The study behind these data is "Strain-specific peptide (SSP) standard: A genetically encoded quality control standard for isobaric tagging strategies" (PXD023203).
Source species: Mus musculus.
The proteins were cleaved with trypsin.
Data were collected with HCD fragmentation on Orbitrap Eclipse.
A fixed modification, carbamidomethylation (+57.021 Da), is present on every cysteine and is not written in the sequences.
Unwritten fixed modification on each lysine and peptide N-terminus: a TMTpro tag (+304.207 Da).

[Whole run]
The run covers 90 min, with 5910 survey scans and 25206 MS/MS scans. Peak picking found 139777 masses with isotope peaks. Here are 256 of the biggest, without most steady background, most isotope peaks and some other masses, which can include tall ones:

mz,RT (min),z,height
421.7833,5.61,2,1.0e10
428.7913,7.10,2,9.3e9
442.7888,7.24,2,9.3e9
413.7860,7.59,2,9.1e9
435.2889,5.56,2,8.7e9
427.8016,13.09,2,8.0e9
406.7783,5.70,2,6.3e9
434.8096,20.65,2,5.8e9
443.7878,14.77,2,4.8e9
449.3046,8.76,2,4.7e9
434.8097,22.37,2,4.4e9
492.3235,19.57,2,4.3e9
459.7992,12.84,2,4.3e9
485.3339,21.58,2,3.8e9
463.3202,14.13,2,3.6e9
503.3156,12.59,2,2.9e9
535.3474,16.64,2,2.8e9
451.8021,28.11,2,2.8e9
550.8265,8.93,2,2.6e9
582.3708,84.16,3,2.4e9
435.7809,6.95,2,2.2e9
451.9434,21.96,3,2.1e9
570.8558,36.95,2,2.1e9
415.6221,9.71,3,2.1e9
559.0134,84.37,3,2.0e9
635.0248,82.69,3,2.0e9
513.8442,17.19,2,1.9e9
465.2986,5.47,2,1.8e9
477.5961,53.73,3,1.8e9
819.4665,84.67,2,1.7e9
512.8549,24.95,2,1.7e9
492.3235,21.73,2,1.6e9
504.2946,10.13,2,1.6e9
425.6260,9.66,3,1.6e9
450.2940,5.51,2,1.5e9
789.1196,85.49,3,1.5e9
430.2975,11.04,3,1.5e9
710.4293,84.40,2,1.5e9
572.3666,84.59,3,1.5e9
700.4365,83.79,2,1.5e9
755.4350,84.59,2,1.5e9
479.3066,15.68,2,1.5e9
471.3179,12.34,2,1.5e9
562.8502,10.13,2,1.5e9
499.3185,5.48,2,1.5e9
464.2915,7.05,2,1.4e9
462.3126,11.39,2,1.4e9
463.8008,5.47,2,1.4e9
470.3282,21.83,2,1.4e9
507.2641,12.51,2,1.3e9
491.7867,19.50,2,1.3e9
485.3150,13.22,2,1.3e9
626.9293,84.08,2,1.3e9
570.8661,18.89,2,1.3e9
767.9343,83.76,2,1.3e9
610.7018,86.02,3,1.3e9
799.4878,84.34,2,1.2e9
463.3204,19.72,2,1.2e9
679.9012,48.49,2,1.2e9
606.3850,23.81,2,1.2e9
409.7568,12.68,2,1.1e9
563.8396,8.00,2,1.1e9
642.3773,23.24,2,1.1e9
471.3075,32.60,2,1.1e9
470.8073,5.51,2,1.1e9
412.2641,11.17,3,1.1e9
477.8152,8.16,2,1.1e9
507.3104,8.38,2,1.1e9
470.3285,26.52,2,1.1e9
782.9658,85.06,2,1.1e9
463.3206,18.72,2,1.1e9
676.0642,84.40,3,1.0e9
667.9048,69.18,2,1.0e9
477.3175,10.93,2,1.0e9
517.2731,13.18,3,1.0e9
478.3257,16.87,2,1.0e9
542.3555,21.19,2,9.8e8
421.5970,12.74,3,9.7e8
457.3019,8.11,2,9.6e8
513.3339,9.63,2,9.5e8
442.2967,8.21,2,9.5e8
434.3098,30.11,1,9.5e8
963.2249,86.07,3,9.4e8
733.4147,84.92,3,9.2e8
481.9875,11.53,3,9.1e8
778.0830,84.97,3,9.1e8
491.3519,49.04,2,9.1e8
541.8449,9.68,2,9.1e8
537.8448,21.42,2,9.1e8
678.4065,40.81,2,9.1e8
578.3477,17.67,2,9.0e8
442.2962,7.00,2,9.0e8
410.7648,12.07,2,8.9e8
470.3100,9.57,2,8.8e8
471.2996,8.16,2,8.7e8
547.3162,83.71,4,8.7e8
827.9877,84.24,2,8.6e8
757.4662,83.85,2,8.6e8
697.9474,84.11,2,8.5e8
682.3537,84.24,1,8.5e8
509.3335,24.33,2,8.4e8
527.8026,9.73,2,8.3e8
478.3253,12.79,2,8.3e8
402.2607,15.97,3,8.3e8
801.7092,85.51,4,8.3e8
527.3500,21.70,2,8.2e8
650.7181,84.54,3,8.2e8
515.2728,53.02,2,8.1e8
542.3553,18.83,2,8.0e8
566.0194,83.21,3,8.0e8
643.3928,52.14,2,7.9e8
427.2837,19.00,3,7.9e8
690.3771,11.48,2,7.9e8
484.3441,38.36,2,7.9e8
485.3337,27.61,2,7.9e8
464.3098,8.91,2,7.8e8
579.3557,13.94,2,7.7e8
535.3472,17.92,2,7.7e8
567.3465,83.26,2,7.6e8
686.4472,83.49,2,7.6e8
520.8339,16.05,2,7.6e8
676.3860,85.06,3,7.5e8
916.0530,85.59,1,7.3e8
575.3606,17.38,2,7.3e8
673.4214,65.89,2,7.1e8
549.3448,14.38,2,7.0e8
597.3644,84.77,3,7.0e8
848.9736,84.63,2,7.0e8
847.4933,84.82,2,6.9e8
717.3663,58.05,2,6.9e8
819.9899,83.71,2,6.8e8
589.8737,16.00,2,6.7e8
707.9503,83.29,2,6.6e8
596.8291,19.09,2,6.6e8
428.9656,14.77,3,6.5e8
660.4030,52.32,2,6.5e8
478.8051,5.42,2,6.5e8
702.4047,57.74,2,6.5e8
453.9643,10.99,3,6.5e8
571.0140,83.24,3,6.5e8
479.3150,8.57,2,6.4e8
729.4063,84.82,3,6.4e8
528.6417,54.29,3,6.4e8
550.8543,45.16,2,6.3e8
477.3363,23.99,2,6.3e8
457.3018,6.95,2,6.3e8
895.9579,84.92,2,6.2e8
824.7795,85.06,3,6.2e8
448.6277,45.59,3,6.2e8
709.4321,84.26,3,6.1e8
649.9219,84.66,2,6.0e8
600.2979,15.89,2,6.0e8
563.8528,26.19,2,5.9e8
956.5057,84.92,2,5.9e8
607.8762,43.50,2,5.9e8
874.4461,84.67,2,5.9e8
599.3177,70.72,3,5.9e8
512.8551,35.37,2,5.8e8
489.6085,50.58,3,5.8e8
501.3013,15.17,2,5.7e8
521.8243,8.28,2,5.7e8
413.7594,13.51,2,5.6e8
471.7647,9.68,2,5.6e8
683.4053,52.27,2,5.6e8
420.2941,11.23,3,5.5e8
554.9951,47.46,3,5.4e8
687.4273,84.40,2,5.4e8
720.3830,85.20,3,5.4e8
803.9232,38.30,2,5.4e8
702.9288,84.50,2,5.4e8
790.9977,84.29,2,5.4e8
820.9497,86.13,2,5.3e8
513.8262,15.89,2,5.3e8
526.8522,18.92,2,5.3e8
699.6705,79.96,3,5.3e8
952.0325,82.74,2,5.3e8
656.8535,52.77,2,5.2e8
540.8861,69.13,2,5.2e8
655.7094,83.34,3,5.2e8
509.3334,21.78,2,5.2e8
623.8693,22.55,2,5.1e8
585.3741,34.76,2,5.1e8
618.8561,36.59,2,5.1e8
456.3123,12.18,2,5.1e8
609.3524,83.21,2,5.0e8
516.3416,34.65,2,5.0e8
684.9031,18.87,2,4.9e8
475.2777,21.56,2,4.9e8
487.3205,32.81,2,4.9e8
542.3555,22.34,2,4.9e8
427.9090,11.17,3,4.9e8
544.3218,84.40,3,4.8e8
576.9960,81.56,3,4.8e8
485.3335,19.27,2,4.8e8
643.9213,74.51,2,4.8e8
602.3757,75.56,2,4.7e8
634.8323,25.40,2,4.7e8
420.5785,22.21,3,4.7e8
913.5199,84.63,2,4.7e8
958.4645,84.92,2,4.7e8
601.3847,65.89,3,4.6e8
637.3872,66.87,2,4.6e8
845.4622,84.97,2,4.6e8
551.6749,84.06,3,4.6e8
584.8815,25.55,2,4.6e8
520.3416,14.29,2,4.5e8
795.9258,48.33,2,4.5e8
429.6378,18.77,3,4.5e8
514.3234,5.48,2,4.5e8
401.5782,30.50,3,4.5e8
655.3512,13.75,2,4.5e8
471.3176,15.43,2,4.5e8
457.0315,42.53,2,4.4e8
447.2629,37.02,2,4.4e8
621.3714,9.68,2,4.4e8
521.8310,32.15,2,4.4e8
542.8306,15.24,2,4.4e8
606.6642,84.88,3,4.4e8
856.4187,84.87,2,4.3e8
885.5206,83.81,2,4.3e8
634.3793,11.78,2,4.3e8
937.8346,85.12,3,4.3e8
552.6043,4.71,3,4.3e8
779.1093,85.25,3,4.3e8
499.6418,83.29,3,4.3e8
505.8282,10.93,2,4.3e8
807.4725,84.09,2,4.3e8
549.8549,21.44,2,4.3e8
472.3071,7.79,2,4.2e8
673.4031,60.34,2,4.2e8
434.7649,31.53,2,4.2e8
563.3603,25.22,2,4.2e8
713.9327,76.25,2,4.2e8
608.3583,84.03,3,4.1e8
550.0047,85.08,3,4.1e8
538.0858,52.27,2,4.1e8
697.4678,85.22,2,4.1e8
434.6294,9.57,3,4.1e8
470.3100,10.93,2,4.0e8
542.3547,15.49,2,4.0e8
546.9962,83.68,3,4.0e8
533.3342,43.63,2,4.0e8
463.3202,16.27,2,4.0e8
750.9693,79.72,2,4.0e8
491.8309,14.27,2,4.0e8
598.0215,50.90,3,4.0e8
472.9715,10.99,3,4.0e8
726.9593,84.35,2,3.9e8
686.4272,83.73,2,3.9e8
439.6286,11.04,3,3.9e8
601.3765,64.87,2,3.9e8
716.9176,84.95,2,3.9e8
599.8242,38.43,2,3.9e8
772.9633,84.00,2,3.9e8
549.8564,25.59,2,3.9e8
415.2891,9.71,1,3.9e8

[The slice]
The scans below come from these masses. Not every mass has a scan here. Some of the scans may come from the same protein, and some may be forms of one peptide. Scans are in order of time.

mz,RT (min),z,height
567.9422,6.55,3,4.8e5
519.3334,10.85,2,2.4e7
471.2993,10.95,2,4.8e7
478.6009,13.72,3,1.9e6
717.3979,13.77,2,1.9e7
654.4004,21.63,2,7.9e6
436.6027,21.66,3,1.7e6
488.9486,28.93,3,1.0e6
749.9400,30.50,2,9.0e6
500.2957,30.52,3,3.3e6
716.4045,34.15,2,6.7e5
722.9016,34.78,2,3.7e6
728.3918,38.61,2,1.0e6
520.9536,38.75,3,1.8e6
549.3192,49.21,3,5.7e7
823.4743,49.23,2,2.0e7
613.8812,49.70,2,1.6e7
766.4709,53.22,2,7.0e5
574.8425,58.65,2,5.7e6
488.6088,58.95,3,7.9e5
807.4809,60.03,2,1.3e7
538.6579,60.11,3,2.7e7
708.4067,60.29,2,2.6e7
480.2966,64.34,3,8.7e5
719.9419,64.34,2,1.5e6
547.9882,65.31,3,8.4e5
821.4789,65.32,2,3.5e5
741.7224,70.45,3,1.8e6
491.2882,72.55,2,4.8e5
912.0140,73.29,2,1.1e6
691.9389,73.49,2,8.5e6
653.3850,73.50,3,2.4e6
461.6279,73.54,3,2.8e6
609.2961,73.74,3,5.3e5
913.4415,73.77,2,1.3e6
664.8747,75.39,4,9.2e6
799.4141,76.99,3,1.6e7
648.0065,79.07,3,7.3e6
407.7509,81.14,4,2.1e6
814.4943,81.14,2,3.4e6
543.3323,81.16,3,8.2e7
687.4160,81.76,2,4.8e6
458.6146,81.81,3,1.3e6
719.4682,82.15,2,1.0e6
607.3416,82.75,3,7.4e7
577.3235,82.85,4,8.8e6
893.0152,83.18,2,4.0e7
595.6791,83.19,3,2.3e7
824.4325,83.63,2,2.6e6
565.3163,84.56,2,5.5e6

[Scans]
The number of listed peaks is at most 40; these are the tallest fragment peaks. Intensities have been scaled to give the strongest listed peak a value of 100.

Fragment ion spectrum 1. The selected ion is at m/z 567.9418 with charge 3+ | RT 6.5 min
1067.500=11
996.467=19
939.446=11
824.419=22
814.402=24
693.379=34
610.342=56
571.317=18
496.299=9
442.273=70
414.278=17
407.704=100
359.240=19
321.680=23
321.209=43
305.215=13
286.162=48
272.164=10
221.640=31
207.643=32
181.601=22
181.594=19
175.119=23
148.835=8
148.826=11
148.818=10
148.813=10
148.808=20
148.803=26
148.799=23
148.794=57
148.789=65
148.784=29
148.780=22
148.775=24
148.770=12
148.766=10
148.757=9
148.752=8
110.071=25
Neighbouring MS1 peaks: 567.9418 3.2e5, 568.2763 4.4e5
Peptide candidates:
  HEAGDM(ox)MGGHAIR | 0.50
  HEAGDMM(ox)GGHAIR | 0.45
The doubt is over which residue is modified.
Source protein: Cathepsin B (Ctsb, P10605)
Ion assignments, taking the likeliest candidate: y1 (175.119) | y3 (359.240) | y4 (496.299) | y6 (610.342) | b1 (442.273) | b1++ (221.640) | b2 (571.317) | b2++ (286.162) | b3++ (321.680) | b5 (814.402) | b5++ (407.704) | y8-CH4SO (824.419) | y9-CH4SO (939.446) | y10-CH4SO (996.467) | y11-CH4SO (1067.500) | a1 (414.278) | imm. H (110.071) | tag ion (305.215)

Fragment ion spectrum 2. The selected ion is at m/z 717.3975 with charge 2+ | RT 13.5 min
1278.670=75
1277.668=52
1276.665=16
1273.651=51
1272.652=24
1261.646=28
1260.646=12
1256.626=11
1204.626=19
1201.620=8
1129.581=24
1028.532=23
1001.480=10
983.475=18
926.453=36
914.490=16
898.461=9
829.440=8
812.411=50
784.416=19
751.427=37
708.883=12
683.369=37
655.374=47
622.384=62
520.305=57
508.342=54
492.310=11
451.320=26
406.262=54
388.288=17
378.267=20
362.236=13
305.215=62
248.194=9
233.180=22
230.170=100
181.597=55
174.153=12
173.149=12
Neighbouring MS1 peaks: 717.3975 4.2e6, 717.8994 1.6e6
Peptide candidates:
  TNYENGK | 0.99
Source protein: Glutathione S-transferase P 1 (Gstp1, P19157)
Ion assignments: y1 (451.320) | y2 (508.342) | y3 (622.384) | y4 (751.427) | y5 (914.490) | y6 (1028.532) | b1 (406.262) | b2 (520.305) | b3 (683.369) | b4 (812.411) | b5 (926.453) | b6 (983.475) | a1 (378.267) | a2 (492.310) | a3 (655.374) | a4 (784.416) | a5 (898.461) | precursor-NH3++ (708.883) | tag ion (305.215)

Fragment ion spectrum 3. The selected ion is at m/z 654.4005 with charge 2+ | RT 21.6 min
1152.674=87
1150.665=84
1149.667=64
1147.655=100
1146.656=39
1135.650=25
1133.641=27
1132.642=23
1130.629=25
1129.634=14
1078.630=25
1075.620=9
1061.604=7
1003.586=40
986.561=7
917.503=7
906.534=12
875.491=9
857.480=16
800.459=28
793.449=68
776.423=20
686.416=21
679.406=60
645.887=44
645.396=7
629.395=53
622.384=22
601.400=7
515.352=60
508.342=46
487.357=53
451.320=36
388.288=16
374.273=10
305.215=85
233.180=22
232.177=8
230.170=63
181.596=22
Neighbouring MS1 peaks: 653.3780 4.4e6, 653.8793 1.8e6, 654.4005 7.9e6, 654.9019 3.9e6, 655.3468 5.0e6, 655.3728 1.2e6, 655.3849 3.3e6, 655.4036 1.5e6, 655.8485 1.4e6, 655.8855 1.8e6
Peptide candidates:
  PINGNGK | 0.99
Source protein: Glutathione S-transferase P 1 (Gstp1, P19157) (or a close relative)
Ion assignments: y1 (451.320) | y2 (508.342) | y3 (622.384) | y4 (679.406) | y5 (793.449) | y6 (906.534) | b2 (515.352) | b3 (629.395) | b4 (686.416) | b5 (800.459) | b6 (857.480) | y5-NH3 (776.423) | a1 (374.273) | a2 (487.357) | a3 (601.400) | precursor-H2O++ (645.396) | precursor-NH3++ (645.887) | tag ion (305.215)

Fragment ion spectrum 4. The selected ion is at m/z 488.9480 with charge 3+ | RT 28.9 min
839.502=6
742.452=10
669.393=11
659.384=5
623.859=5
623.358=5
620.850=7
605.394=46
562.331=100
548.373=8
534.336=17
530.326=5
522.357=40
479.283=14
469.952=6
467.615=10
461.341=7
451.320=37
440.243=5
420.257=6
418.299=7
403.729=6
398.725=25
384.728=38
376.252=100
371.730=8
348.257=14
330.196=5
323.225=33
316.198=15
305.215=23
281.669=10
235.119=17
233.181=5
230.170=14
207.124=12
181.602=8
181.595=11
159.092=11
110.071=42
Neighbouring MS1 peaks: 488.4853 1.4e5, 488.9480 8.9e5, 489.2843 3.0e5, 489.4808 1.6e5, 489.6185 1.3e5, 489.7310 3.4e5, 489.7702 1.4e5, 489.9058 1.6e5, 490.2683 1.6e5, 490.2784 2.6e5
Peptide candidates:
  AWPHM(ox)AK | 0.99
Source protein: Triokinase/FMN cyclase (Tkfc, Q8VC30)
Ion assignments: y1 (451.320) | y2 (522.357) | y3 (669.393) | y4++ (403.729) | b1 (376.252) | b2 (562.331) | b3 (659.384) | b4++ (398.725) | y3-CH4SO (605.394) | y4-CH4SO (742.452) | y4-CH4SO++ (371.730) | y5-CH4SO (839.502) | a1 (348.257) | a2 (534.336) | precursor-CH4SO+++ (467.615) | int PH-CO (207.124) | int PH (235.119) | imm. H (110.071) | imm. W (159.092) | tag ion (305.215)

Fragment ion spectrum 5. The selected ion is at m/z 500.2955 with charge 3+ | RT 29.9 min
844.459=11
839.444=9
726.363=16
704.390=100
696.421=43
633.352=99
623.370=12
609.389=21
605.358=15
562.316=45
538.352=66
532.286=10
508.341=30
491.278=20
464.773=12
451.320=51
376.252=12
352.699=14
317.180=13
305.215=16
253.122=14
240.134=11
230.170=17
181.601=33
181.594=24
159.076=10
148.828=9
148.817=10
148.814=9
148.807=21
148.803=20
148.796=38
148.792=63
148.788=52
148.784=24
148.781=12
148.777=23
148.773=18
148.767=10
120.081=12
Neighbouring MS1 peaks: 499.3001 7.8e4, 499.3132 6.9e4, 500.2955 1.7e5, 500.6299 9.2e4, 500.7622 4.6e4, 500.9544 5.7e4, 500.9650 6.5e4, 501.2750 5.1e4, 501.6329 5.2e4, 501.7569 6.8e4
Peptide candidates:
  ADAAAVSASK | 0.99
Source protein: Isoform 2 of Deoxyuridine 5'-triphosphate nucleotidohydrolase (Dut, Q9CQ43-2)
Ion assignments: y1 (451.320) | y2 (538.352) | y3 (609.389) | y4 (696.421) | b1 (376.252) | b2 (491.278) | b3 (562.316) | b4 (633.352) | b5 (704.390) | a4 (605.358) | int SA (159.076) | tag ion (305.215)

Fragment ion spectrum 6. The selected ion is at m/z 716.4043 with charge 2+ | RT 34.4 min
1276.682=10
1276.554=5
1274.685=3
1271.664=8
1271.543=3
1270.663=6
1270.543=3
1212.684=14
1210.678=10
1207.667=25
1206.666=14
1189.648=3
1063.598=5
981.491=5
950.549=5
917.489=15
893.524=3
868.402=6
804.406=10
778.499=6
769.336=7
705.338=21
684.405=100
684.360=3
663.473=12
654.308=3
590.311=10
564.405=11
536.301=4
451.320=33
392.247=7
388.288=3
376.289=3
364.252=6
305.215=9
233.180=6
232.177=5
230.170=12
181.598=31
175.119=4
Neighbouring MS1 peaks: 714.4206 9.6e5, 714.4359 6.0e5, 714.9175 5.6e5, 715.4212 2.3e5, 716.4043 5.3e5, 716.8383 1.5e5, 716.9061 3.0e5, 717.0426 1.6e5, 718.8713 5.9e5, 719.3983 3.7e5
Peptide candidates:
  SM(ox)DDVIK | 0.99
Source protein: Aldehyde dehydrogenase, cytosolic 1 (Aldh1a7, O35945)
Ion assignments: y1 (451.320) | y2 (564.405) | y3 (663.473) | y4 (778.499) | y5 (893.524) | b1 (392.247) | b3 (654.308) | b4 (769.336) | b5 (868.402) | b6 (981.491) | b3-CH4SO (590.311) | b4-CH4SO (705.338) | b5-CH4SO (804.406) | b6-CH4SO (917.489) | a1 (364.252) | precursor-CH4SO++ (684.405) | tag ion (305.215)

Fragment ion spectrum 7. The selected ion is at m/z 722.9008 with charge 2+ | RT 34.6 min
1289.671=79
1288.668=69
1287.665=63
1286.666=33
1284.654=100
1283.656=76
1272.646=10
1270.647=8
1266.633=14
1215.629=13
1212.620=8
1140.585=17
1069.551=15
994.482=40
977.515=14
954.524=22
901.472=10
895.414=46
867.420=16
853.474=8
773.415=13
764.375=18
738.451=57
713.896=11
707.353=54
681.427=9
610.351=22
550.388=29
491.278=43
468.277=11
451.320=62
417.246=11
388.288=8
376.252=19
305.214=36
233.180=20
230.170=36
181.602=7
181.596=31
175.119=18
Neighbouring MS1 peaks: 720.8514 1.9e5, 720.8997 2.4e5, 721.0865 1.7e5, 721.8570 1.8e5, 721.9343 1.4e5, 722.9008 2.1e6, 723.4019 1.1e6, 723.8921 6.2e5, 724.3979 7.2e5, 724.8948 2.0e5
Peptide candidates:
  ADTDGMVK | 0.99
Source protein: Dihydrolipoyl dehydrogenase, mitochondrial (Dld, O08749)
Ion assignments: y1 (451.320) | y2 (550.388) | y3 (681.427) | y4 (738.451) | y5 (853.474) | y6 (954.524) | y7 (1069.551) | b1 (376.252) | b2 (491.278) | b4 (707.353) | b5 (764.375) | b6 (895.414) | b7 (994.482) | a6 (867.420) | precursor-H2O++ (713.896) | tag ion (305.214)

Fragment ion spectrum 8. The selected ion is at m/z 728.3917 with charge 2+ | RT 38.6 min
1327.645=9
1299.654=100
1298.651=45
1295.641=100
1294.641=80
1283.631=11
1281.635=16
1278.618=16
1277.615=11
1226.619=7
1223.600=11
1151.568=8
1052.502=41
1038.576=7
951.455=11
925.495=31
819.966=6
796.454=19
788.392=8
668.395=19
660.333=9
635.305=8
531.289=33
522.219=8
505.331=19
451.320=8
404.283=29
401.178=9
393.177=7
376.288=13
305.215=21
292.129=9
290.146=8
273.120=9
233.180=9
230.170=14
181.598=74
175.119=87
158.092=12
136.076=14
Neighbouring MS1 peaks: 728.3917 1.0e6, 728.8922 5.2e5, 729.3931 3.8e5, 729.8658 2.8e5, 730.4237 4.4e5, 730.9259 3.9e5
Peptide candidates:
  VTYQELQDR | 0.99
Source protein: Epiplakin (Eppk1, Q8R0W0)
Ion assignments: y1 (175.119) | y2 (290.146) | y4 (531.289) | y5 (660.333) | y6 (788.392) | y7 (951.455) | y8 (1052.502) | b1 (404.283) | b2 (505.331) | b3 (668.395) | b4 (796.454) | b5 (925.495) | b6 (1038.576) | y1-NH3 (158.092) | y2-NH3 (273.120) | y3-NH3 (401.178) | a1 (376.288) | int YQ (292.129) | int TYQ (393.177) | int TYQE (522.219) | imm. Y (136.076) | tag ion (305.215)

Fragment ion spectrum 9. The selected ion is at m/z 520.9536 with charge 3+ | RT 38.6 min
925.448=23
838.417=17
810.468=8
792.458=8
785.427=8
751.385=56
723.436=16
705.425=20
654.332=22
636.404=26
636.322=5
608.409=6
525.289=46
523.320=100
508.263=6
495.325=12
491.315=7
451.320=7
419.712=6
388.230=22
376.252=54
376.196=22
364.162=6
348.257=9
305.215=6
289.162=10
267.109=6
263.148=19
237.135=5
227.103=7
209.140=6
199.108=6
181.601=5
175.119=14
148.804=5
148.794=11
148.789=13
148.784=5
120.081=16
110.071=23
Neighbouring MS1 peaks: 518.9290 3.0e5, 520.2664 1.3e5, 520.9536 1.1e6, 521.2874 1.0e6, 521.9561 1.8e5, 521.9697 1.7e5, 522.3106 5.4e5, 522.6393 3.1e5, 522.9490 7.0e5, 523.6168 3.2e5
Peptide candidates:
  AFLSSPEHVNR | 0.99
Source protein: Glutathione S-transferase P 1 (Gstp1, P19157) (or a close relative)
Ion assignments: y1 (175.119) | y2 (289.162) | y3 (388.230) | y4 (525.289) | y4++ (263.148) | y5 (654.332) | y6 (751.385) | y6++ (376.196) | y7 (838.417) | y7++ (419.712) | y8 (925.448) | b1 (376.252) | b2 (523.320) | b3 (636.404) | b4 (723.436) | b5 (810.468) | y4-NH3 (508.263) | y5-H2O (636.322) | b4-H2O (705.425) | b5-H2O (792.458) | a1 (348.257) | a2 (495.325) | a3 (608.409) | int PE-CO (199.108) | int HV-CO (209.140) | int PE (227.103) | int HV (237.135) | int EH (267.109) | int PEH (364.162) | imm. H (110.071) | imm. F (120.081) | tag ion (305.215)

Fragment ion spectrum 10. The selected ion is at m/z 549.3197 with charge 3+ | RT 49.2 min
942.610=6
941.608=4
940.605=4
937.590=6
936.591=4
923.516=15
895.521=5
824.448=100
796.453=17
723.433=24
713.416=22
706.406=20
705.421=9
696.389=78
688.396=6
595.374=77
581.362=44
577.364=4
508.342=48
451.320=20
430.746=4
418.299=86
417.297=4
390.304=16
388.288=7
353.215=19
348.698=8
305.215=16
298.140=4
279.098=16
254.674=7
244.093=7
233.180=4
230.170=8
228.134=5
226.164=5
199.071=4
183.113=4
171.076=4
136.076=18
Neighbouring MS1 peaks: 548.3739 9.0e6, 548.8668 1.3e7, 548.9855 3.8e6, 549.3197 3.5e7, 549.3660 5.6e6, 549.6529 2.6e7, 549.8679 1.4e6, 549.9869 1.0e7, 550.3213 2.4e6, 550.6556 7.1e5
Peptide candidates:
  IYDQVQSGK | 0.99
Source protein: Peroxisomal acyl-coenzyme A oxidase 1 (Acox1, Q9R0H0)
Ion assignments: y1 (451.320) | y1++ (226.164) | y2 (508.342) | y2++ (254.674) | y3 (595.374) | y4 (723.433) | b1 (418.299) | b2 (581.362) | b3 (696.389) | b4 (824.448) | b5 (923.516) | y3-H2O (577.364) | y4-H2O (705.421) | y4-NH3 (706.406) | y4-H2O++ (353.215) | a1 (390.304) | a4 (796.453) | a5 (895.521) | int QV (228.134) | int DQ (244.093) | int YD (279.098) | imm. Y (136.076) | tag ion (305.215)

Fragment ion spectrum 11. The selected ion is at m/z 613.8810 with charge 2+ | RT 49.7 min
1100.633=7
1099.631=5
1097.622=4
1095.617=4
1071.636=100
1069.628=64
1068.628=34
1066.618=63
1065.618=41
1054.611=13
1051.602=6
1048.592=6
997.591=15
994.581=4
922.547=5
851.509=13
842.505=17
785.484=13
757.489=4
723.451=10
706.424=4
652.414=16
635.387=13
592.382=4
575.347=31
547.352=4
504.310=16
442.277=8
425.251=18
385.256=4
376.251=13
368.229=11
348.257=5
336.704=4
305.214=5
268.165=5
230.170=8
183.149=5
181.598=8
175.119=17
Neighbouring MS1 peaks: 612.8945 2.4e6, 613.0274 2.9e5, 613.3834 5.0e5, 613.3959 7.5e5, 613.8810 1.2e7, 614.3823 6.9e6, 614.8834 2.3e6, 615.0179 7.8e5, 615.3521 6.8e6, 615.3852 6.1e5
Peptide candidates:
  AQAPLGPLR | 0.99
Source protein: Carboxylesterase 3A (Ces3a, Q63880)
Ion assignments: y1 (175.119) | y3 (385.256) | y4 (442.277) | y6 (652.414) | y7 (723.451) | y8 (851.509) | b1 (376.251) | b2 (504.310) | b3 (575.347) | b5 (785.484) | b6 (842.505) | y3-NH3 (368.229) | y4-NH3 (425.251) | y6-NH3 (635.387) | y7-NH3 (706.424) | a1 (348.257) | a3 (547.352) | a5 (757.489) | int PLG (268.165) | tag ion (305.214)

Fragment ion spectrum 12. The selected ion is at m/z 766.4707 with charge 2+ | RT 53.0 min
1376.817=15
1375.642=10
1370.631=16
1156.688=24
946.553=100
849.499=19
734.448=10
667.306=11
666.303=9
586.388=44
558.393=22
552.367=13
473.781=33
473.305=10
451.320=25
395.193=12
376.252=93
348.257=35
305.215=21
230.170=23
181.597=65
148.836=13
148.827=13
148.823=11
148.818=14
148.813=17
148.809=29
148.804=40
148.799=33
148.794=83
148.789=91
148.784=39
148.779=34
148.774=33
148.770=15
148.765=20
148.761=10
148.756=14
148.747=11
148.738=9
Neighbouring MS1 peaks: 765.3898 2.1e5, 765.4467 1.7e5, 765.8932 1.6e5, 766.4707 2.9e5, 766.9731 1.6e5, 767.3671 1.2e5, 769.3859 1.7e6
Peptide candidates:
  APLPPAETK | 0.99
Source protein: Cordon-bleu protein-like 1 (Cobll1, Q3UMF0)
Ion assignments: y1 (451.320) | y2 (552.367) | y5 (849.499) | y6 (946.553) | y6++ (473.781) | y8 (1156.688) | b1 (376.252) | b2 (473.305) | b3 (586.388) | a1 (348.257) | a3 (558.393) | int PPAE (395.193) | tag ion (305.215)

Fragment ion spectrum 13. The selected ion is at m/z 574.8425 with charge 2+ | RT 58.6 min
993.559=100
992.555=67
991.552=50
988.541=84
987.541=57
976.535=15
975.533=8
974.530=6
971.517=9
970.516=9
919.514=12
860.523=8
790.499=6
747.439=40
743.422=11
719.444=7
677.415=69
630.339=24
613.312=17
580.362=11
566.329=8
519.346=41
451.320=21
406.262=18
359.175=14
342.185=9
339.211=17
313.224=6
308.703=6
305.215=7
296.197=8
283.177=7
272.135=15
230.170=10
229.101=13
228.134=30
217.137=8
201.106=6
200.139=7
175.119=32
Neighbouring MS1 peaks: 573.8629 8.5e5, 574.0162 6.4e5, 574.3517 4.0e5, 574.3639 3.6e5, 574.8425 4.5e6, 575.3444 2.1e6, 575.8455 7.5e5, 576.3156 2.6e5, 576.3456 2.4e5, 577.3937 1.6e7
Peptide candidates:
  TLPMINR | 0.99
Source protein: Acyl-CoA dehydrogenase family member 11 (Acad11, Q80XL6)
Ion assignments: y1 (175.119) | y5 (630.339) | y6 (743.422) | b1 (406.262) | b2 (519.346) | b4 (747.439) | b5 (860.523) | y2-NH3 (272.135) | y5-NH3 (613.312) | a4 (719.444) | precursor-NH3++ (566.329) | int LPM (342.185) | int MIN (359.175) | tag ion (305.215)

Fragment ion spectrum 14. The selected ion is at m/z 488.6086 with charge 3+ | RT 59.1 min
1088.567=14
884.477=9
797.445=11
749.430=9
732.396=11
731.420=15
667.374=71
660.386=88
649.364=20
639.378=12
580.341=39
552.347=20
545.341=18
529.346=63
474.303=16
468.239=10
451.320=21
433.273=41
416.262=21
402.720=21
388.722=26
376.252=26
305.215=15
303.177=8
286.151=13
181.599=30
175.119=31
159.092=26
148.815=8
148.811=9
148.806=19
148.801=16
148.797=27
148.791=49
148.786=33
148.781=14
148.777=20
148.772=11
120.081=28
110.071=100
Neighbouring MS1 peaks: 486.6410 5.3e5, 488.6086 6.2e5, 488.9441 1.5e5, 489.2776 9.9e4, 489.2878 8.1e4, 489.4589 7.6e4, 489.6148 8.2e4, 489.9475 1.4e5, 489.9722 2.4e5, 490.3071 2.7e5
Peptide candidates:
  AGFSHMLIQR | 0.99
Source protein: Alpha-mannosidase 2 (Man2a1, P27046)
Ion assignments: y1 (175.119) | y2 (303.177) | y3 (416.262) | y4 (529.346) | y5 (660.386) | y6 (797.445) | y7 (884.477) | y9 (1088.567) | b1 (376.252) | b2 (433.273) | b3 (580.341) | b4 (667.374) | b5++ (402.720) | b6++ (468.239) | y2-NH3 (286.151) | b4-H2O (649.364) | a3 (552.347) | a4 (639.378) | imm. H (110.071) | imm. F (120.081) | tag ion (305.215)

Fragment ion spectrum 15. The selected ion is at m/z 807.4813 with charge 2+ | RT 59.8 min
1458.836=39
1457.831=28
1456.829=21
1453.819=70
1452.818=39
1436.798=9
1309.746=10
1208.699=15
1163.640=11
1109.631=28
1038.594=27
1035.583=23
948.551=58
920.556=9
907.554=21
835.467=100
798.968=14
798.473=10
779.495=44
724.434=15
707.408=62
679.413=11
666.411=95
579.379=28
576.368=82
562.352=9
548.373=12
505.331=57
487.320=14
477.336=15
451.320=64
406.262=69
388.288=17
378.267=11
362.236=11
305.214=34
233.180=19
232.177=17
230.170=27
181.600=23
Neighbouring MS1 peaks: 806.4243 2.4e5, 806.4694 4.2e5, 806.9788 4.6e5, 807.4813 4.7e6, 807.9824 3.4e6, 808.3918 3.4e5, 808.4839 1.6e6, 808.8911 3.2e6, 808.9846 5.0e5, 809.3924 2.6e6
Peptide candidates:
  TVAMQISQK | 0.99
Source protein: Aldehyde dehydrogenase, cytosolic 1 (Aldh1a7, O35945)
Ion assignments: y1 (451.320) | y2 (579.379) | y3 (666.411) | y4 (779.495) | y5 (907.554) | y6 (1038.594) | y7 (1109.631) | y8 (1208.699) | b1 (406.262) | b2 (505.331) | b3 (576.368) | b4 (707.408) | b5 (835.467) | b6 (948.551) | b7 (1035.583) | b8 (1163.640) | y2-NH3 (562.352) | b2-H2O (487.320) | a1 (378.267) | a2 (477.336) | a3 (548.373) | a4 (679.413) | a6 (920.556) | precursor-H2O++ (798.473) | precursor-NH3++ (798.968) | tag ion (305.214)

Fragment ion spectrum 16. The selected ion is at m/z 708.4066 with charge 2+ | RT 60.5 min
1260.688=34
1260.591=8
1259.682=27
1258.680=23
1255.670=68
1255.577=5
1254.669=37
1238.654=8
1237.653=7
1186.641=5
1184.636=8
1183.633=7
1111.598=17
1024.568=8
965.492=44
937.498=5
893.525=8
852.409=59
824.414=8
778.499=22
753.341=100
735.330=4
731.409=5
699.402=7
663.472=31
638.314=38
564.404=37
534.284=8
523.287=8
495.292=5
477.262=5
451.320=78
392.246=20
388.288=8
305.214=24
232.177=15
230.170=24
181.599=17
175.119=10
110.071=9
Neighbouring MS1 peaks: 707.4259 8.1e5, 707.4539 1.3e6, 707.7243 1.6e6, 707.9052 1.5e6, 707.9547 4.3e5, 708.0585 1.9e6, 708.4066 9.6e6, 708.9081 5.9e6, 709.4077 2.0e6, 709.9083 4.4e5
Against scan 6, this peptide measures about 16.00 Da lighter. The peaks in common include scan 6's b1, y1, y2, y3, y4 and y5. Shifted by that mass: scan 6's b3 to 638.314, b4 to 753.341, b5 to 852.409, b6 to 965.492.
Peptide candidates:
  SMDDVIK | 0.99
Source protein: Aldehyde dehydrogenase, cytosolic 1 (Aldh1a7, O35945)
Ion assignments: y1 (451.320) | y2 (564.404) | y3 (663.472) | y4 (778.499) | y5 (893.525) | y6 (1024.568) | b1 (392.246) | b2 (523.287) | b3 (638.314) | b4 (753.341) | b5 (852.409) | b6 (965.492) | b4-H2O (735.330) | a2 (495.292) | a5 (824.414) | a6 (937.498) | precursor-H2O++ (699.402) | tag ion (305.214)

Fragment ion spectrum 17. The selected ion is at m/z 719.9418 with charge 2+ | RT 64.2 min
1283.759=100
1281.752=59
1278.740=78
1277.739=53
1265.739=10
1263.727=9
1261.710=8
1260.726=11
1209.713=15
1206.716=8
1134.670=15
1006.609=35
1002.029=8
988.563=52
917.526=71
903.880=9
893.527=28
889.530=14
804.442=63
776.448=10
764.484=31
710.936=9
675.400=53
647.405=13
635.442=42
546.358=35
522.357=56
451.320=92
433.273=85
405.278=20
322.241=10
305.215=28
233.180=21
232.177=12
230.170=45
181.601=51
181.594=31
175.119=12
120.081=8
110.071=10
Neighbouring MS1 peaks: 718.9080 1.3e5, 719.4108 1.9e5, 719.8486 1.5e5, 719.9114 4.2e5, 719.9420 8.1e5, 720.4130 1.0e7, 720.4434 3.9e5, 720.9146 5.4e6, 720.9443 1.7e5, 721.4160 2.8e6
Peptide candidates:
  QLEELAK | 0.99
Source protein: Glutathione synthetase (Gss, P51855)
Ion assignments: y1 (451.320) | y2 (522.357) | y3 (635.442) | y4 (764.484) | y5 (893.527) | y6 (1006.609) | b1 (433.273) | b2 (546.358) | b3 (675.400) | b4 (804.442) | b5 (917.526) | b6 (988.563) | a1 (405.278) | a3 (647.405) | a4 (776.448) | a5 (889.530) | precursor-H2O++ (710.936) | tag ion (305.215)

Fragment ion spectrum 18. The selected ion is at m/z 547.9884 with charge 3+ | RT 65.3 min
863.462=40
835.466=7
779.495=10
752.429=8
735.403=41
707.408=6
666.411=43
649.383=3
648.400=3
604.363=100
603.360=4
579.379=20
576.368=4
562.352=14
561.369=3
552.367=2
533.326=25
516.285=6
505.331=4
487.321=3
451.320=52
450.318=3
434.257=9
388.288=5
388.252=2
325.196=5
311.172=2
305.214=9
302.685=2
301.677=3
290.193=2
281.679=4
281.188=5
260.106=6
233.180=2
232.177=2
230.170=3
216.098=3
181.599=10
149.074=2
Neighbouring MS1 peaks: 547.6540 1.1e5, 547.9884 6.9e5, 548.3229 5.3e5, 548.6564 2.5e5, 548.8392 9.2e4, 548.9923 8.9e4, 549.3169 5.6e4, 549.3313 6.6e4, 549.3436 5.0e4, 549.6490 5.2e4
Compared with scan 15, the neutral mass is about 28.00 Da heavier. Recurring here: that scan's y1, y2, y3 and y4. Moved by the same mass: that scan's b1 to 434.257, b2 to 533.326, b3 to 604.363, b4 to 735.403, b5 to 863.462.
Peptide candidates:
  T(fo)VAMQISQK | 0.90
Source protein: Aldehyde dehydrogenase, cytosolic 1 (Aldh1a7, O35945)
Ion assignments: y1 (451.320) | y2 (579.379) | y2++ (290.193) | y3 (666.411) | y4 (779.495) | b1 (434.257) | b2 (533.326) | b3 (604.363) | b4 (735.403) | b5 (863.462) | y2-H2O (561.369) | y2-NH3 (562.352) | y2-NH3++ (281.679) | y3-H2O (648.400) | y3-NH3 (649.383) | y3-NH3++ (325.196) | a2 (505.331) | a3 (576.368) | a4 (707.408) | a5 (835.466) | int SQ (216.098) | int MQ (260.106) | tag ion (305.214)

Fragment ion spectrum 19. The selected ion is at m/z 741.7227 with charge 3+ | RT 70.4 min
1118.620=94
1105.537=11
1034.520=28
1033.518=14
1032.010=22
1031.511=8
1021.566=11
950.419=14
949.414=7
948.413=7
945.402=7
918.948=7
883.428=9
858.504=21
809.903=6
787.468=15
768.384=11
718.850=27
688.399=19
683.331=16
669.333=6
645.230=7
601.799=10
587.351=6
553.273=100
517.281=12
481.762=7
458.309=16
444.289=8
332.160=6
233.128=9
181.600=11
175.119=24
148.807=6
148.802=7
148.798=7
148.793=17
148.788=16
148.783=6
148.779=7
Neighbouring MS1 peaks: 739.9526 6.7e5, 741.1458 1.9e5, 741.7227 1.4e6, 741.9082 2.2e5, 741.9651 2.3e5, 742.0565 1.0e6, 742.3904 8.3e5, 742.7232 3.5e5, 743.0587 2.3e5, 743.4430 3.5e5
Peptide candidates:
  RPSANCDPYAVTEAIVR | 0.99
Source protein: Glutamine synthetase (Glul, P15105)
Ion assignments: y1 (175.119) | y4 (458.309) | y5 (587.351) | y6 (688.399) | y7 (787.468) | y8 (858.504) | y9 (1021.566) | y10 (1118.620) | b7 (1105.537) | b7++ (553.273) | b8++ (601.799) | b9++ (683.331) | b10++ (718.850) | b11++ (768.384) | b13++ (883.428) | b14++ (918.948) | b12-H2O++ (809.903) | int PYA (332.160) | int PSANCD (645.230)

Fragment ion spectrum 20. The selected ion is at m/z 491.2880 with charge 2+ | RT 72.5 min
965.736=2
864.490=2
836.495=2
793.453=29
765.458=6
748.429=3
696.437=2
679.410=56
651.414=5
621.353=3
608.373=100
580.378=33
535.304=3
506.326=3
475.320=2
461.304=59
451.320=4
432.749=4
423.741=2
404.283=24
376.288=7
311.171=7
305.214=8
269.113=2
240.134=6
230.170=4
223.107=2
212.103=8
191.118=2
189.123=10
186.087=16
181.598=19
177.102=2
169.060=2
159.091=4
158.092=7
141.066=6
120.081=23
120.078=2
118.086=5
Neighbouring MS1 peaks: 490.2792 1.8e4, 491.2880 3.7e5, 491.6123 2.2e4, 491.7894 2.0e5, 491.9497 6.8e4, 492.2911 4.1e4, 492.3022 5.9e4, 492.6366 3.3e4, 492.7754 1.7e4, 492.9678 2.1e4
Peptide candidates:
  VGFANAV | 0.99
Source protein: Cathepsin D (Ctsd, P18242)
Ion assignments: y1 (118.086) | y2 (189.123) | b1 (404.283) | b2 (461.304) | b3 (608.373) | b4 (679.410) | b5 (793.453) | b6 (864.490) | a1 (376.288) | a3 (580.378) | a4 (651.414) | a5 (765.458) | a6 (836.495) | int AN-CO (158.092) | int AN (186.087) | imm. F (120.081) | tag ion (305.214)

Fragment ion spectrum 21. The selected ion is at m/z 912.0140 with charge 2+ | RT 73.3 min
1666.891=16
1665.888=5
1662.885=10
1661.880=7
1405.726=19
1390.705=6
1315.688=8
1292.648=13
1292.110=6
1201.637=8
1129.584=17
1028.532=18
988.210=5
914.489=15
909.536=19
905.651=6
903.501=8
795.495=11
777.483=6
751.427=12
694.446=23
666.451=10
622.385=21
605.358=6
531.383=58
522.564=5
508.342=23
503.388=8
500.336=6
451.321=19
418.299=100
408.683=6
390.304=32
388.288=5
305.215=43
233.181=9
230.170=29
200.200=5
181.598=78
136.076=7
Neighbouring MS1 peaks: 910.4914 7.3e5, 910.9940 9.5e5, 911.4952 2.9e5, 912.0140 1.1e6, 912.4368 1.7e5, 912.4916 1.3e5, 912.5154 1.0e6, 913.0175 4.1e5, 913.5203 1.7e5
Compared with scan 2, the neutral mass is about 389.23 Da heavier. Shared peaks include scan 2's y1, y2, y3, y4, y5 and y6. Moved by the same mass: that scan's b1 to 795.495 (b4 here), b2 to 909.536 (b5 here), b4 to 1201.637 (b7 here), b5 to 1315.688 (b8 here).
Peptide candidates:
  LIYTNYENGK | 0.99
Source protein: Glutathione S-transferase P 1 (Gstp1, P19157)
Ion assignments: y1 (451.321) | y2 (508.342) | y3 (622.385) | y4 (751.427) | y5 (914.489) | y6 (1028.532) | y7 (1129.584) | y8 (1292.648) | y9 (1405.726) | b1 (418.299) | b2 (531.383) | b3 (694.446) | b4 (795.495) | b5 (909.536) | b7 (1201.637) | b8 (1315.688) | y3-NH3 (605.358) | b4-H2O (777.483) | a1 (390.304) | a2 (503.388) | a3 (666.451) | precursor-NH3++ (903.501) | imm. Y (136.076) | tag ion (305.215)

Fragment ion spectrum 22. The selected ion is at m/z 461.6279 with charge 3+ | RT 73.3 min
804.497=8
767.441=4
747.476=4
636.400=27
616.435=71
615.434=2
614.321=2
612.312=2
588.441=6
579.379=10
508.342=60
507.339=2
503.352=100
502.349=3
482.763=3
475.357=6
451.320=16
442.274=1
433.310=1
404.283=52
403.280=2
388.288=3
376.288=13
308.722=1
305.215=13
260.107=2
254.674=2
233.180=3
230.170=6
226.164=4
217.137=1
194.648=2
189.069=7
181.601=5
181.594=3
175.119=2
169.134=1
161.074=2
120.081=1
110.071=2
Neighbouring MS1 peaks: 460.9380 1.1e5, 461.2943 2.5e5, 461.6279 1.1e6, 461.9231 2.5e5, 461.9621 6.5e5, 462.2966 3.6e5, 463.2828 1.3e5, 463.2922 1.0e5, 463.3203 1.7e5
Peptide candidates:
  VVIMGAGK | 0.99
Source protein: Neutral alpha-glucosidase AB (Ganab, Q8BHN3)
Ion assignments: y1 (451.320) | y1++ (226.164) | y2 (508.342) | y2++ (254.674) | y3 (579.379) | y4 (636.400) | y5 (767.441) | b1 (404.283) | b2 (503.352) | b3 (616.435) | b4 (747.476) | b5 (804.497) | y1-H2O (433.310) | a1 (376.288) | a2 (475.357) | a3 (588.441) | int MG-CO (161.074) | int MG (189.069) | int MGA (260.107) | tag ion (305.215)

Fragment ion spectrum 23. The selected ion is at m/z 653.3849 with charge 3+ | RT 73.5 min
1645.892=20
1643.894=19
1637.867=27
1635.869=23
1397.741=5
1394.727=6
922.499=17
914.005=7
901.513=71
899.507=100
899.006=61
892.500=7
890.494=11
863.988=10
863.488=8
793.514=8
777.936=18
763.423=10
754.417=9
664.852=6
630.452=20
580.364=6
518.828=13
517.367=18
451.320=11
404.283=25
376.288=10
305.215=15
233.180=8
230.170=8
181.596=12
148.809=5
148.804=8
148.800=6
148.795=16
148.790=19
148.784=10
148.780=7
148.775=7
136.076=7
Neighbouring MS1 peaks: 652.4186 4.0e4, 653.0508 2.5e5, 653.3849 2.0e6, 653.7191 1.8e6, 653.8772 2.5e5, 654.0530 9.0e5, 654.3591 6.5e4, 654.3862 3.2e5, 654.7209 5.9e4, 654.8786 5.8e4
Peptide candidates:
  VLIYSRPNMEK | 0.99
Source protein: Acyl-CoA synthetase short-chain family member 3, mitochondrial (Acss3, Q14DH7)
Ion assignments: y1 (451.320) | y2 (580.364) | y5 (922.499) | y8++ (664.852) | y10++ (777.936) | b1 (404.283) | b2 (517.367) | b3 (630.452) | b4 (793.514) | b6++ (518.828) | b10++ (754.417) | a1 (376.288) | imm. Y (136.076) | tag ion (305.215)

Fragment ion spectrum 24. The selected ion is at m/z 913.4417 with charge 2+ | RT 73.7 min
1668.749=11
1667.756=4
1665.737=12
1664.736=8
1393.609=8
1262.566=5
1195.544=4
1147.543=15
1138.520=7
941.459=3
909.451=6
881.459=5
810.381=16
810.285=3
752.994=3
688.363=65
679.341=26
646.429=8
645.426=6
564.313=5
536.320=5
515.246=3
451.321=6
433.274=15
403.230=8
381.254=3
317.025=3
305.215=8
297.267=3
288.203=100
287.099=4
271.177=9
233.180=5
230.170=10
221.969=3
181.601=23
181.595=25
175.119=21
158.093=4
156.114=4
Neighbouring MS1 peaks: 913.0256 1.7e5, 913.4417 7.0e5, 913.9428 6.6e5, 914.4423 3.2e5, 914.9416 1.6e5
Peptide candidates:
  QMDMVNDGVEDLR | 0.99
Source protein: Glutathione S-transferase P 1 (Gstp1, P19157)
Ion assignments: y1 (175.119) | y2 (288.203) | y3 (403.230) | y6 (688.363) | y10 (1147.543) | y11 (1262.566) | y12 (1393.609) | b1 (433.274) | b2 (564.313) | b3 (679.341) | b4 (810.381) | b5 (909.451) | b7 (1138.520) | b8 (1195.544) | y1-NH3 (158.093) | y2-NH3 (271.177) | y4-NH3 (515.246) | a2 (536.320) | a5 (881.459) | int NDG (287.099) | tag ion (305.215)

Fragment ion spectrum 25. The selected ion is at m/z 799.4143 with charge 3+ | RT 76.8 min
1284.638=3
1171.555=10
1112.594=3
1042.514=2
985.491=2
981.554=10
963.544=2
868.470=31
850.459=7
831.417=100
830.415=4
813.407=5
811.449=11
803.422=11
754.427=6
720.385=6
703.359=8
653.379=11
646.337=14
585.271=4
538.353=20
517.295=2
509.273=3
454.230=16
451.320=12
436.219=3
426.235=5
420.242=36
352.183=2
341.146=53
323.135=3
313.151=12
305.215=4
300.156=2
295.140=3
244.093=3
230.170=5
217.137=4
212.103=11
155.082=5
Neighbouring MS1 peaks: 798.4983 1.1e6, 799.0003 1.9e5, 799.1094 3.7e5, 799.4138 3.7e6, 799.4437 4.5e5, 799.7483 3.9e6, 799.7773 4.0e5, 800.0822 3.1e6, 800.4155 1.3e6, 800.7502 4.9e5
Peptide candidates:
  DPEGQPGGELMLGGTDSK | 0.99
Source protein: Cathepsin D (Ctsd, P18242)
Ion assignments: y1 (451.320) | y2 (538.353) | y3 (653.379) | y4 (754.427) | y5 (811.449) | y6 (868.470) | y7 (981.554) | y8 (1112.594) | b1 (420.242) | b2 (517.295) | b3 (646.337) | b4 (703.359) | b5 (831.417) | b7 (985.491) | b8 (1042.514) | b9 (1171.555) | b10 (1284.638) | y6-H2O (850.459) | y7-H2O (963.544) | b5-H2O (813.407) | a5 (803.422) | int PG (155.082) | int PGG (212.103) | int GGE (244.093) | int GEL (300.156) | int PGGE (341.146) | int PGGEL (454.230) | int PGGELM (585.271) | tag ion (305.215)

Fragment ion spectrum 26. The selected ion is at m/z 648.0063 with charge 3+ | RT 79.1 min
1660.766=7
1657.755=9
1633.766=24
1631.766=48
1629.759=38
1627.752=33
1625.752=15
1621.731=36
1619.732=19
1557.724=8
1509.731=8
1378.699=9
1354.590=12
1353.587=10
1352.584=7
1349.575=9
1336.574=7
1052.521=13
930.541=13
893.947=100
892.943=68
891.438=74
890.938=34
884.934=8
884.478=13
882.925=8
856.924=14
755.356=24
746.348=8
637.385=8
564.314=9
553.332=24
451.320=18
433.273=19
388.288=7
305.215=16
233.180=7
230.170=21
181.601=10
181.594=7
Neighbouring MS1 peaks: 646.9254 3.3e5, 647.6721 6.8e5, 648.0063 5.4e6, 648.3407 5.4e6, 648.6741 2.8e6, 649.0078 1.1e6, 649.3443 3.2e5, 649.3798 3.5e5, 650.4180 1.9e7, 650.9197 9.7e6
Peptide candidates:
  QMYMSLPQGEK + a sodium ion in place of a proton (+21.982 Da) (site open) | 0.40
  something unlisted | 0.60
Source protein: Glutamine synthetase (Glul, P15105), if the peptide is right
Ion assignments: y1 (451.320) | y5 (884.478) | y9 (1378.699) | y10 (1509.731) | b1 (433.273) | b2 (564.314) | tag ion (305.215)

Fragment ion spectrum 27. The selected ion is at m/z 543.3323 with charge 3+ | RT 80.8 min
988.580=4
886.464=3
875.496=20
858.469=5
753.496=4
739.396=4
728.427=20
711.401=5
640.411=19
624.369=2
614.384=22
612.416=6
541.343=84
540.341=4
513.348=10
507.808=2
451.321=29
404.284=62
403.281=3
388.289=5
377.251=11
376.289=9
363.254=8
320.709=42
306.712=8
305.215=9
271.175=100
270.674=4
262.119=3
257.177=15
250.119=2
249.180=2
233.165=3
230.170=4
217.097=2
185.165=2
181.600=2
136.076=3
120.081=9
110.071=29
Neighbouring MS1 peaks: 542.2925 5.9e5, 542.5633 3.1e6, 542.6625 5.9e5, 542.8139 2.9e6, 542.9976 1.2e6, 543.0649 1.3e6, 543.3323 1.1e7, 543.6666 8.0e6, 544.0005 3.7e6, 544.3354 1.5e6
Peptide candidates:
  VHVIFNYK | 0.99
Source protein: Calreticulin (Calr, P14211)
Ion assignments: y1 (451.321) | y2 (614.384) | y3 (728.427) | y4 (875.496) | y5 (988.580) | b1 (404.284) | b2 (541.343) | b2++ (271.175) | b3 (640.411) | b3++ (320.709) | b4 (753.496) | b4++ (377.251) | b6++ (507.808) | y3-NH3 (711.401) | y4-NH3 (858.469) | a1 (376.289) | a2 (513.348) | a3 (612.416) | int FN (262.119) | imm. H (110.071) | imm. F (120.081) | imm. Y (136.076) | tag ion (305.215)

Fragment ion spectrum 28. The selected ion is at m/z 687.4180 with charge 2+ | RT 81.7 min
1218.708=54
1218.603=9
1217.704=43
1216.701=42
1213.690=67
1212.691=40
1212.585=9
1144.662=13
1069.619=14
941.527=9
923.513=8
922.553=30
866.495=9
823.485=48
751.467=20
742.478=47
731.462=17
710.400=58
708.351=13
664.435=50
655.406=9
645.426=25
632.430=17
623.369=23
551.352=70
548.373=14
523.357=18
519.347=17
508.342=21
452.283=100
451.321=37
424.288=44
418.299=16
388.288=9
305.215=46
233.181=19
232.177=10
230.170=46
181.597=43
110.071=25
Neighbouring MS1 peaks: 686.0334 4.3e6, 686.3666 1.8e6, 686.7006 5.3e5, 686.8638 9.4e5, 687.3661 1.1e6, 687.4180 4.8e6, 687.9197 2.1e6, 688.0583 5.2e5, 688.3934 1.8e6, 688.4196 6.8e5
Peptide candidates:
  FVLSS(fo)GK | 0.90
Source protein: Calreticulin (Calr, P14211)
Ion assignments: y1 (451.321) | y2 (508.342) | y3 (623.369) | y4 (710.400) | y5 (823.485) | y6 (922.553) | b1 (452.283) | b2 (551.352) | b3 (664.435) | b4 (751.467) | b5 (866.495) | b6 (923.513) | a1 (424.288) | a2 (523.357) | tag ion (305.215)

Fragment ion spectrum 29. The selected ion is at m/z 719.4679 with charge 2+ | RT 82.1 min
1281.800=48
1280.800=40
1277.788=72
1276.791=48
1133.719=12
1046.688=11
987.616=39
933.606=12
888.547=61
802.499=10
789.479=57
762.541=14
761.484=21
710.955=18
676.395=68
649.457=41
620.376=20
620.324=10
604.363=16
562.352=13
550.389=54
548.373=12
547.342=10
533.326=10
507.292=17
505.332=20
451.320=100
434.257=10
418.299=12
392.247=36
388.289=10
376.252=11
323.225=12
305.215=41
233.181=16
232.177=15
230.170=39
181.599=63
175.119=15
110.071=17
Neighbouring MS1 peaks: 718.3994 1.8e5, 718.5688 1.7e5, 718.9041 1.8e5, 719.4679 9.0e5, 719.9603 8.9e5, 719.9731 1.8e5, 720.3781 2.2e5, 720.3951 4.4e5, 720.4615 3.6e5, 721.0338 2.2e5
Peptide candidates:
  SLGNIVVK | 0.99
Source protein: Acyl-CoA synthetase short-chain family member 3, mitochondrial (Acss3, Q14DH7)
Ion assignments: y1 (451.320) | y2 (550.389) | y3 (649.457) | y4 (762.541) | y6 (933.606) | y7 (1046.688) | b1 (392.247) | b2 (505.332) | b3 (562.352) | b4 (676.395) | b5 (789.479) | b6 (888.547) | b7 (987.616) | a5 (761.484) | precursor-NH3++ (710.955) | tag ion (305.215)

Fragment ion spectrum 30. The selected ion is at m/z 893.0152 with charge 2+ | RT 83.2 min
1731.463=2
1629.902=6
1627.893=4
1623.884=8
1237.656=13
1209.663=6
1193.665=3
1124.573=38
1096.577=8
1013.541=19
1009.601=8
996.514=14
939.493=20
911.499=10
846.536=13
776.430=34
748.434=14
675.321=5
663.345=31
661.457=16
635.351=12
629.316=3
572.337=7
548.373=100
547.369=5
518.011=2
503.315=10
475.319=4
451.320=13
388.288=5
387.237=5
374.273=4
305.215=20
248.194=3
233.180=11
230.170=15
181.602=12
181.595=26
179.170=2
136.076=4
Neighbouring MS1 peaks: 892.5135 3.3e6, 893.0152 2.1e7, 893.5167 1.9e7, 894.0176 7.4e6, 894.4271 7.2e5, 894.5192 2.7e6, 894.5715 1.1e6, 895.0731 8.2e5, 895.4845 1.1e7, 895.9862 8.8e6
Peptide candidates:
  PTCLYGQLPK | 0.99
Source protein: Glutathione S-transferase P 1 (Gstp1, P19157) (or a close relative)
Ion assignments: y1 (451.320) | y2 (548.373) | y3 (661.457) | y5 (846.536) | y6 (1009.601) | b2 (503.315) | b3 (663.345) | b4 (776.430) | b5 (939.493) | b6 (996.514) | b7 (1124.573) | b8 (1237.656) | a1 (374.273) | a2 (475.319) | a3 (635.351) | a4 (748.434) | a5 (911.499) | a7 (1096.577) | a8 (1209.663) | imm. Y (136.076) | tag ion (305.215)

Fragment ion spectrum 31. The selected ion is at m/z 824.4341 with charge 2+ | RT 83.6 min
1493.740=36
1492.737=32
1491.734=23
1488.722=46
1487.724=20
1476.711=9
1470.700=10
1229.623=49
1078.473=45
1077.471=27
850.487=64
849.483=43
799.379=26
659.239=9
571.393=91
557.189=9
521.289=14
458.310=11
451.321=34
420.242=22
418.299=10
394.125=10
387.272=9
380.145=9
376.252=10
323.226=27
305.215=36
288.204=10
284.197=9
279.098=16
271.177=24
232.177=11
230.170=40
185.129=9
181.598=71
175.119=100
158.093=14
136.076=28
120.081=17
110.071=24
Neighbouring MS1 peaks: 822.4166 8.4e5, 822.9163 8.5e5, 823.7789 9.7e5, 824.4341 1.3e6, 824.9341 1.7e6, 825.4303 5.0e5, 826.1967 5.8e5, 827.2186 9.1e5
Peptide candidates:
  DTYDYDIAVLR | 0.99
Source protein: Coagulation factor X (F10, O88947)
Ion assignments: y1 (175.119) | y2 (288.204) | y3 (387.272) | y4 (458.310) | y5 (571.393) | y7 (849.483) | b1 (420.242) | b2 (521.289) | b4 (799.379) | b6 (1077.471) | y1-NH3 (158.093) | y2-NH3 (271.177) | int IAV (284.197) | int TYD (380.145) | int DYD (394.125) | int YDYD (557.189) | imm. Y (136.076) | tag ion (305.215)

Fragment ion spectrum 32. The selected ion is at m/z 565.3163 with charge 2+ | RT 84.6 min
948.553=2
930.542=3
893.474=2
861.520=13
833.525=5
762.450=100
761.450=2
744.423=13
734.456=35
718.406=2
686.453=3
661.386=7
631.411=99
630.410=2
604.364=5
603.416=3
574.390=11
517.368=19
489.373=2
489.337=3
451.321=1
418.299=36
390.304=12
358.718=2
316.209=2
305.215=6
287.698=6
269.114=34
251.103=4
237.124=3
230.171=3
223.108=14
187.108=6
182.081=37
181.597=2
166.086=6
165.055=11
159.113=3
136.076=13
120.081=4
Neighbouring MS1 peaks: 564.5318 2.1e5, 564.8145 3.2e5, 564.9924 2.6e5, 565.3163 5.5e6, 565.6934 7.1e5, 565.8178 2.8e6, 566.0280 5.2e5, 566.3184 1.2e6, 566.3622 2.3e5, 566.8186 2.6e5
Peptide candidates:
  LVGGMVSY | 0.99
Source protein: Peroxisomal acyl-coenzyme A oxidase 1 (Acox1, Q9R0H0)
Ion assignments: y1 (182.081) | y2 (269.114) | b1 (418.299) | b2 (517.368) | b3 (574.390) | b4 (631.411) | b5 (762.450) | b6 (861.520) | b7 (948.553) | y2-H2O (251.103) | b7-H2O (930.542) | a1 (390.304) | a2 (489.373) | a4 (603.416) | a5 (734.456) | a6 (833.525) | int VS-CO (159.113) | int VS (187.108) | imm. Y (136.076) | tag ion (305.215)

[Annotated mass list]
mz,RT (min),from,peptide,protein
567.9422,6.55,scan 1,HEAGDM(ox)MGGHAIR (site uncertain),Ctsb
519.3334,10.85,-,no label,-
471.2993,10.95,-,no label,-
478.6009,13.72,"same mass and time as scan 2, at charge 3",TNYENGK,Gstp1
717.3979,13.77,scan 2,TNYENGK,Gstp1
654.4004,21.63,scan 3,PINGNGK,Gstp1 (or a close relative)
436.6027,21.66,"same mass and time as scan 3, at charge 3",PINGNGK,Gstp1 (or a close relative)
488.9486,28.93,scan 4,AWPHM(ox)AK,Tkfc
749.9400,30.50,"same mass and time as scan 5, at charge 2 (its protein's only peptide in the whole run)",ADAAAVSASK,Dut (rests on one peptide)
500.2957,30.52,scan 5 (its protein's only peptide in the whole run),ADAAAVSASK,Dut (rests on one peptide)
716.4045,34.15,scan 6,SM(ox)DDVIK,Aldh1a7
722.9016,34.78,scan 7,ADTDGMVK,Dld
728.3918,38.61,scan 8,VTYQELQDR,Eppk1
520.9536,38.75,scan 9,AFLSSPEHVNR,Gstp1 (or a close relative)
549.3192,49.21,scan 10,IYDQVQSGK,Acox1
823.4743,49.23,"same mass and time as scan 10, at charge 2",IYDQVQSGK,Acox1
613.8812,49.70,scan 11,AQAPLGPLR,Ces3a
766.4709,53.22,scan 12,APLPPAETK,Cobll1
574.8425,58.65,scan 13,TLPMINR,Acad11
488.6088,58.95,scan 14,AGFSHMLIQR,Man2a1
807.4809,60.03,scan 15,TVAMQISQK,Aldh1a7
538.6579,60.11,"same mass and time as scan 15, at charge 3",TVAMQISQK,Aldh1a7
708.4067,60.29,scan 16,SMDDVIK,Aldh1a7
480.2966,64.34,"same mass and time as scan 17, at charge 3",QLEELAK,Gss
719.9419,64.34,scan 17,QLEELAK,Gss
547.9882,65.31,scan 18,T(fo)VAMQISQK,Aldh1a7
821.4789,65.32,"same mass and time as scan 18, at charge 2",T(fo)VAMQISQK,Aldh1a7
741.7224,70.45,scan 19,RPSANCDPYAVTEAIVR,Glul
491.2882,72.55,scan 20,VGFANAV,Ctsd
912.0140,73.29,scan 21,LIYTNYENGK,Gstp1
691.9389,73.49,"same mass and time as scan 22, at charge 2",VVIMGAGK,Ganab
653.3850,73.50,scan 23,VLIYSRPNMEK,Acss3
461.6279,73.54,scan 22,VVIMGAGK,Ganab
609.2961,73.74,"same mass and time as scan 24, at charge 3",QMDMVNDGVEDLR,Gstp1
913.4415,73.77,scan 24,QMDMVNDGVEDLR,Gstp1
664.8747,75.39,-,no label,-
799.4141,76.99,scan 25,DPEGQPGGELMLGGTDSK,Ctsd
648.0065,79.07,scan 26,QMYMSLPQGEK with a sodium ion in place of a proton (+21.982 Da) (unlocalised) (only a guess),"Glul, if the peptide is right"
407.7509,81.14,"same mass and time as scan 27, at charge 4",VHVIFNYK,Calr
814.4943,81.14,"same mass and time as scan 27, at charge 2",VHVIFNYK,Calr
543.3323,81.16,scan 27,VHVIFNYK,Calr
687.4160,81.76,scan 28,FVLSS(fo)GK,Calr
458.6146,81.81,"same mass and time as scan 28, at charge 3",FVLSS(fo)GK,Calr
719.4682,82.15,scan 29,SLGNIVVK,Acss3
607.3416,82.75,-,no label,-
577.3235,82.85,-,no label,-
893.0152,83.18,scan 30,PTCLYGQLPK,Gstp1 (or a close relative)
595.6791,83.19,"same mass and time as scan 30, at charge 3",PTCLYGQLPK,Gstp1 (or a close relative)
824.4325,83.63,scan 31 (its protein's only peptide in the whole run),DTYDYDIAVLR,F10 (rests on one peptide)
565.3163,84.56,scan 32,LVGGMVSY,Acox1

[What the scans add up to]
- Scans 2, 3, 9, 21, 24 and 30: 6 peptides of Glutathione S-transferase P 1 (Gstp1, P19157). These scans cover residues 46-55, 89-101, 107-116 and 192-209 of its 210 residues. 3 of the peptides could also come from a close relative.
- Scans 6, 15, 16 and 18: 2 peptides of Aldehyde dehydrogenase, cytosolic 1 (Aldh1a7, O35945). These scans cover residues 413-419 and 491-499 of its 501 residues.
- Scans 10 and 32: 2 peptides of Peroxisomal acyl-coenzyme A oxidase 1 (Acox1, Q9R0H0). These scans cover residues 438-454 of its 661 residues.
- Scans 20 and 25: 2 peptides of Cathepsin D (Ctsd, P18242). These scans cover residues 234-251 and 402-408 of its 410 residues.
- Scans 23 and 29: 2 peptides of Acyl-CoA synthetase short-chain family member 3, mitochondrial (Acss3, Q14DH7). These scans cover residues 247-257 and 493-500 of its 682 residues.
- Scans 27 and 28: 2 peptides of Calreticulin (Calr, P14211). These scans cover residues 49-55 and 144-151 of its 416 residues.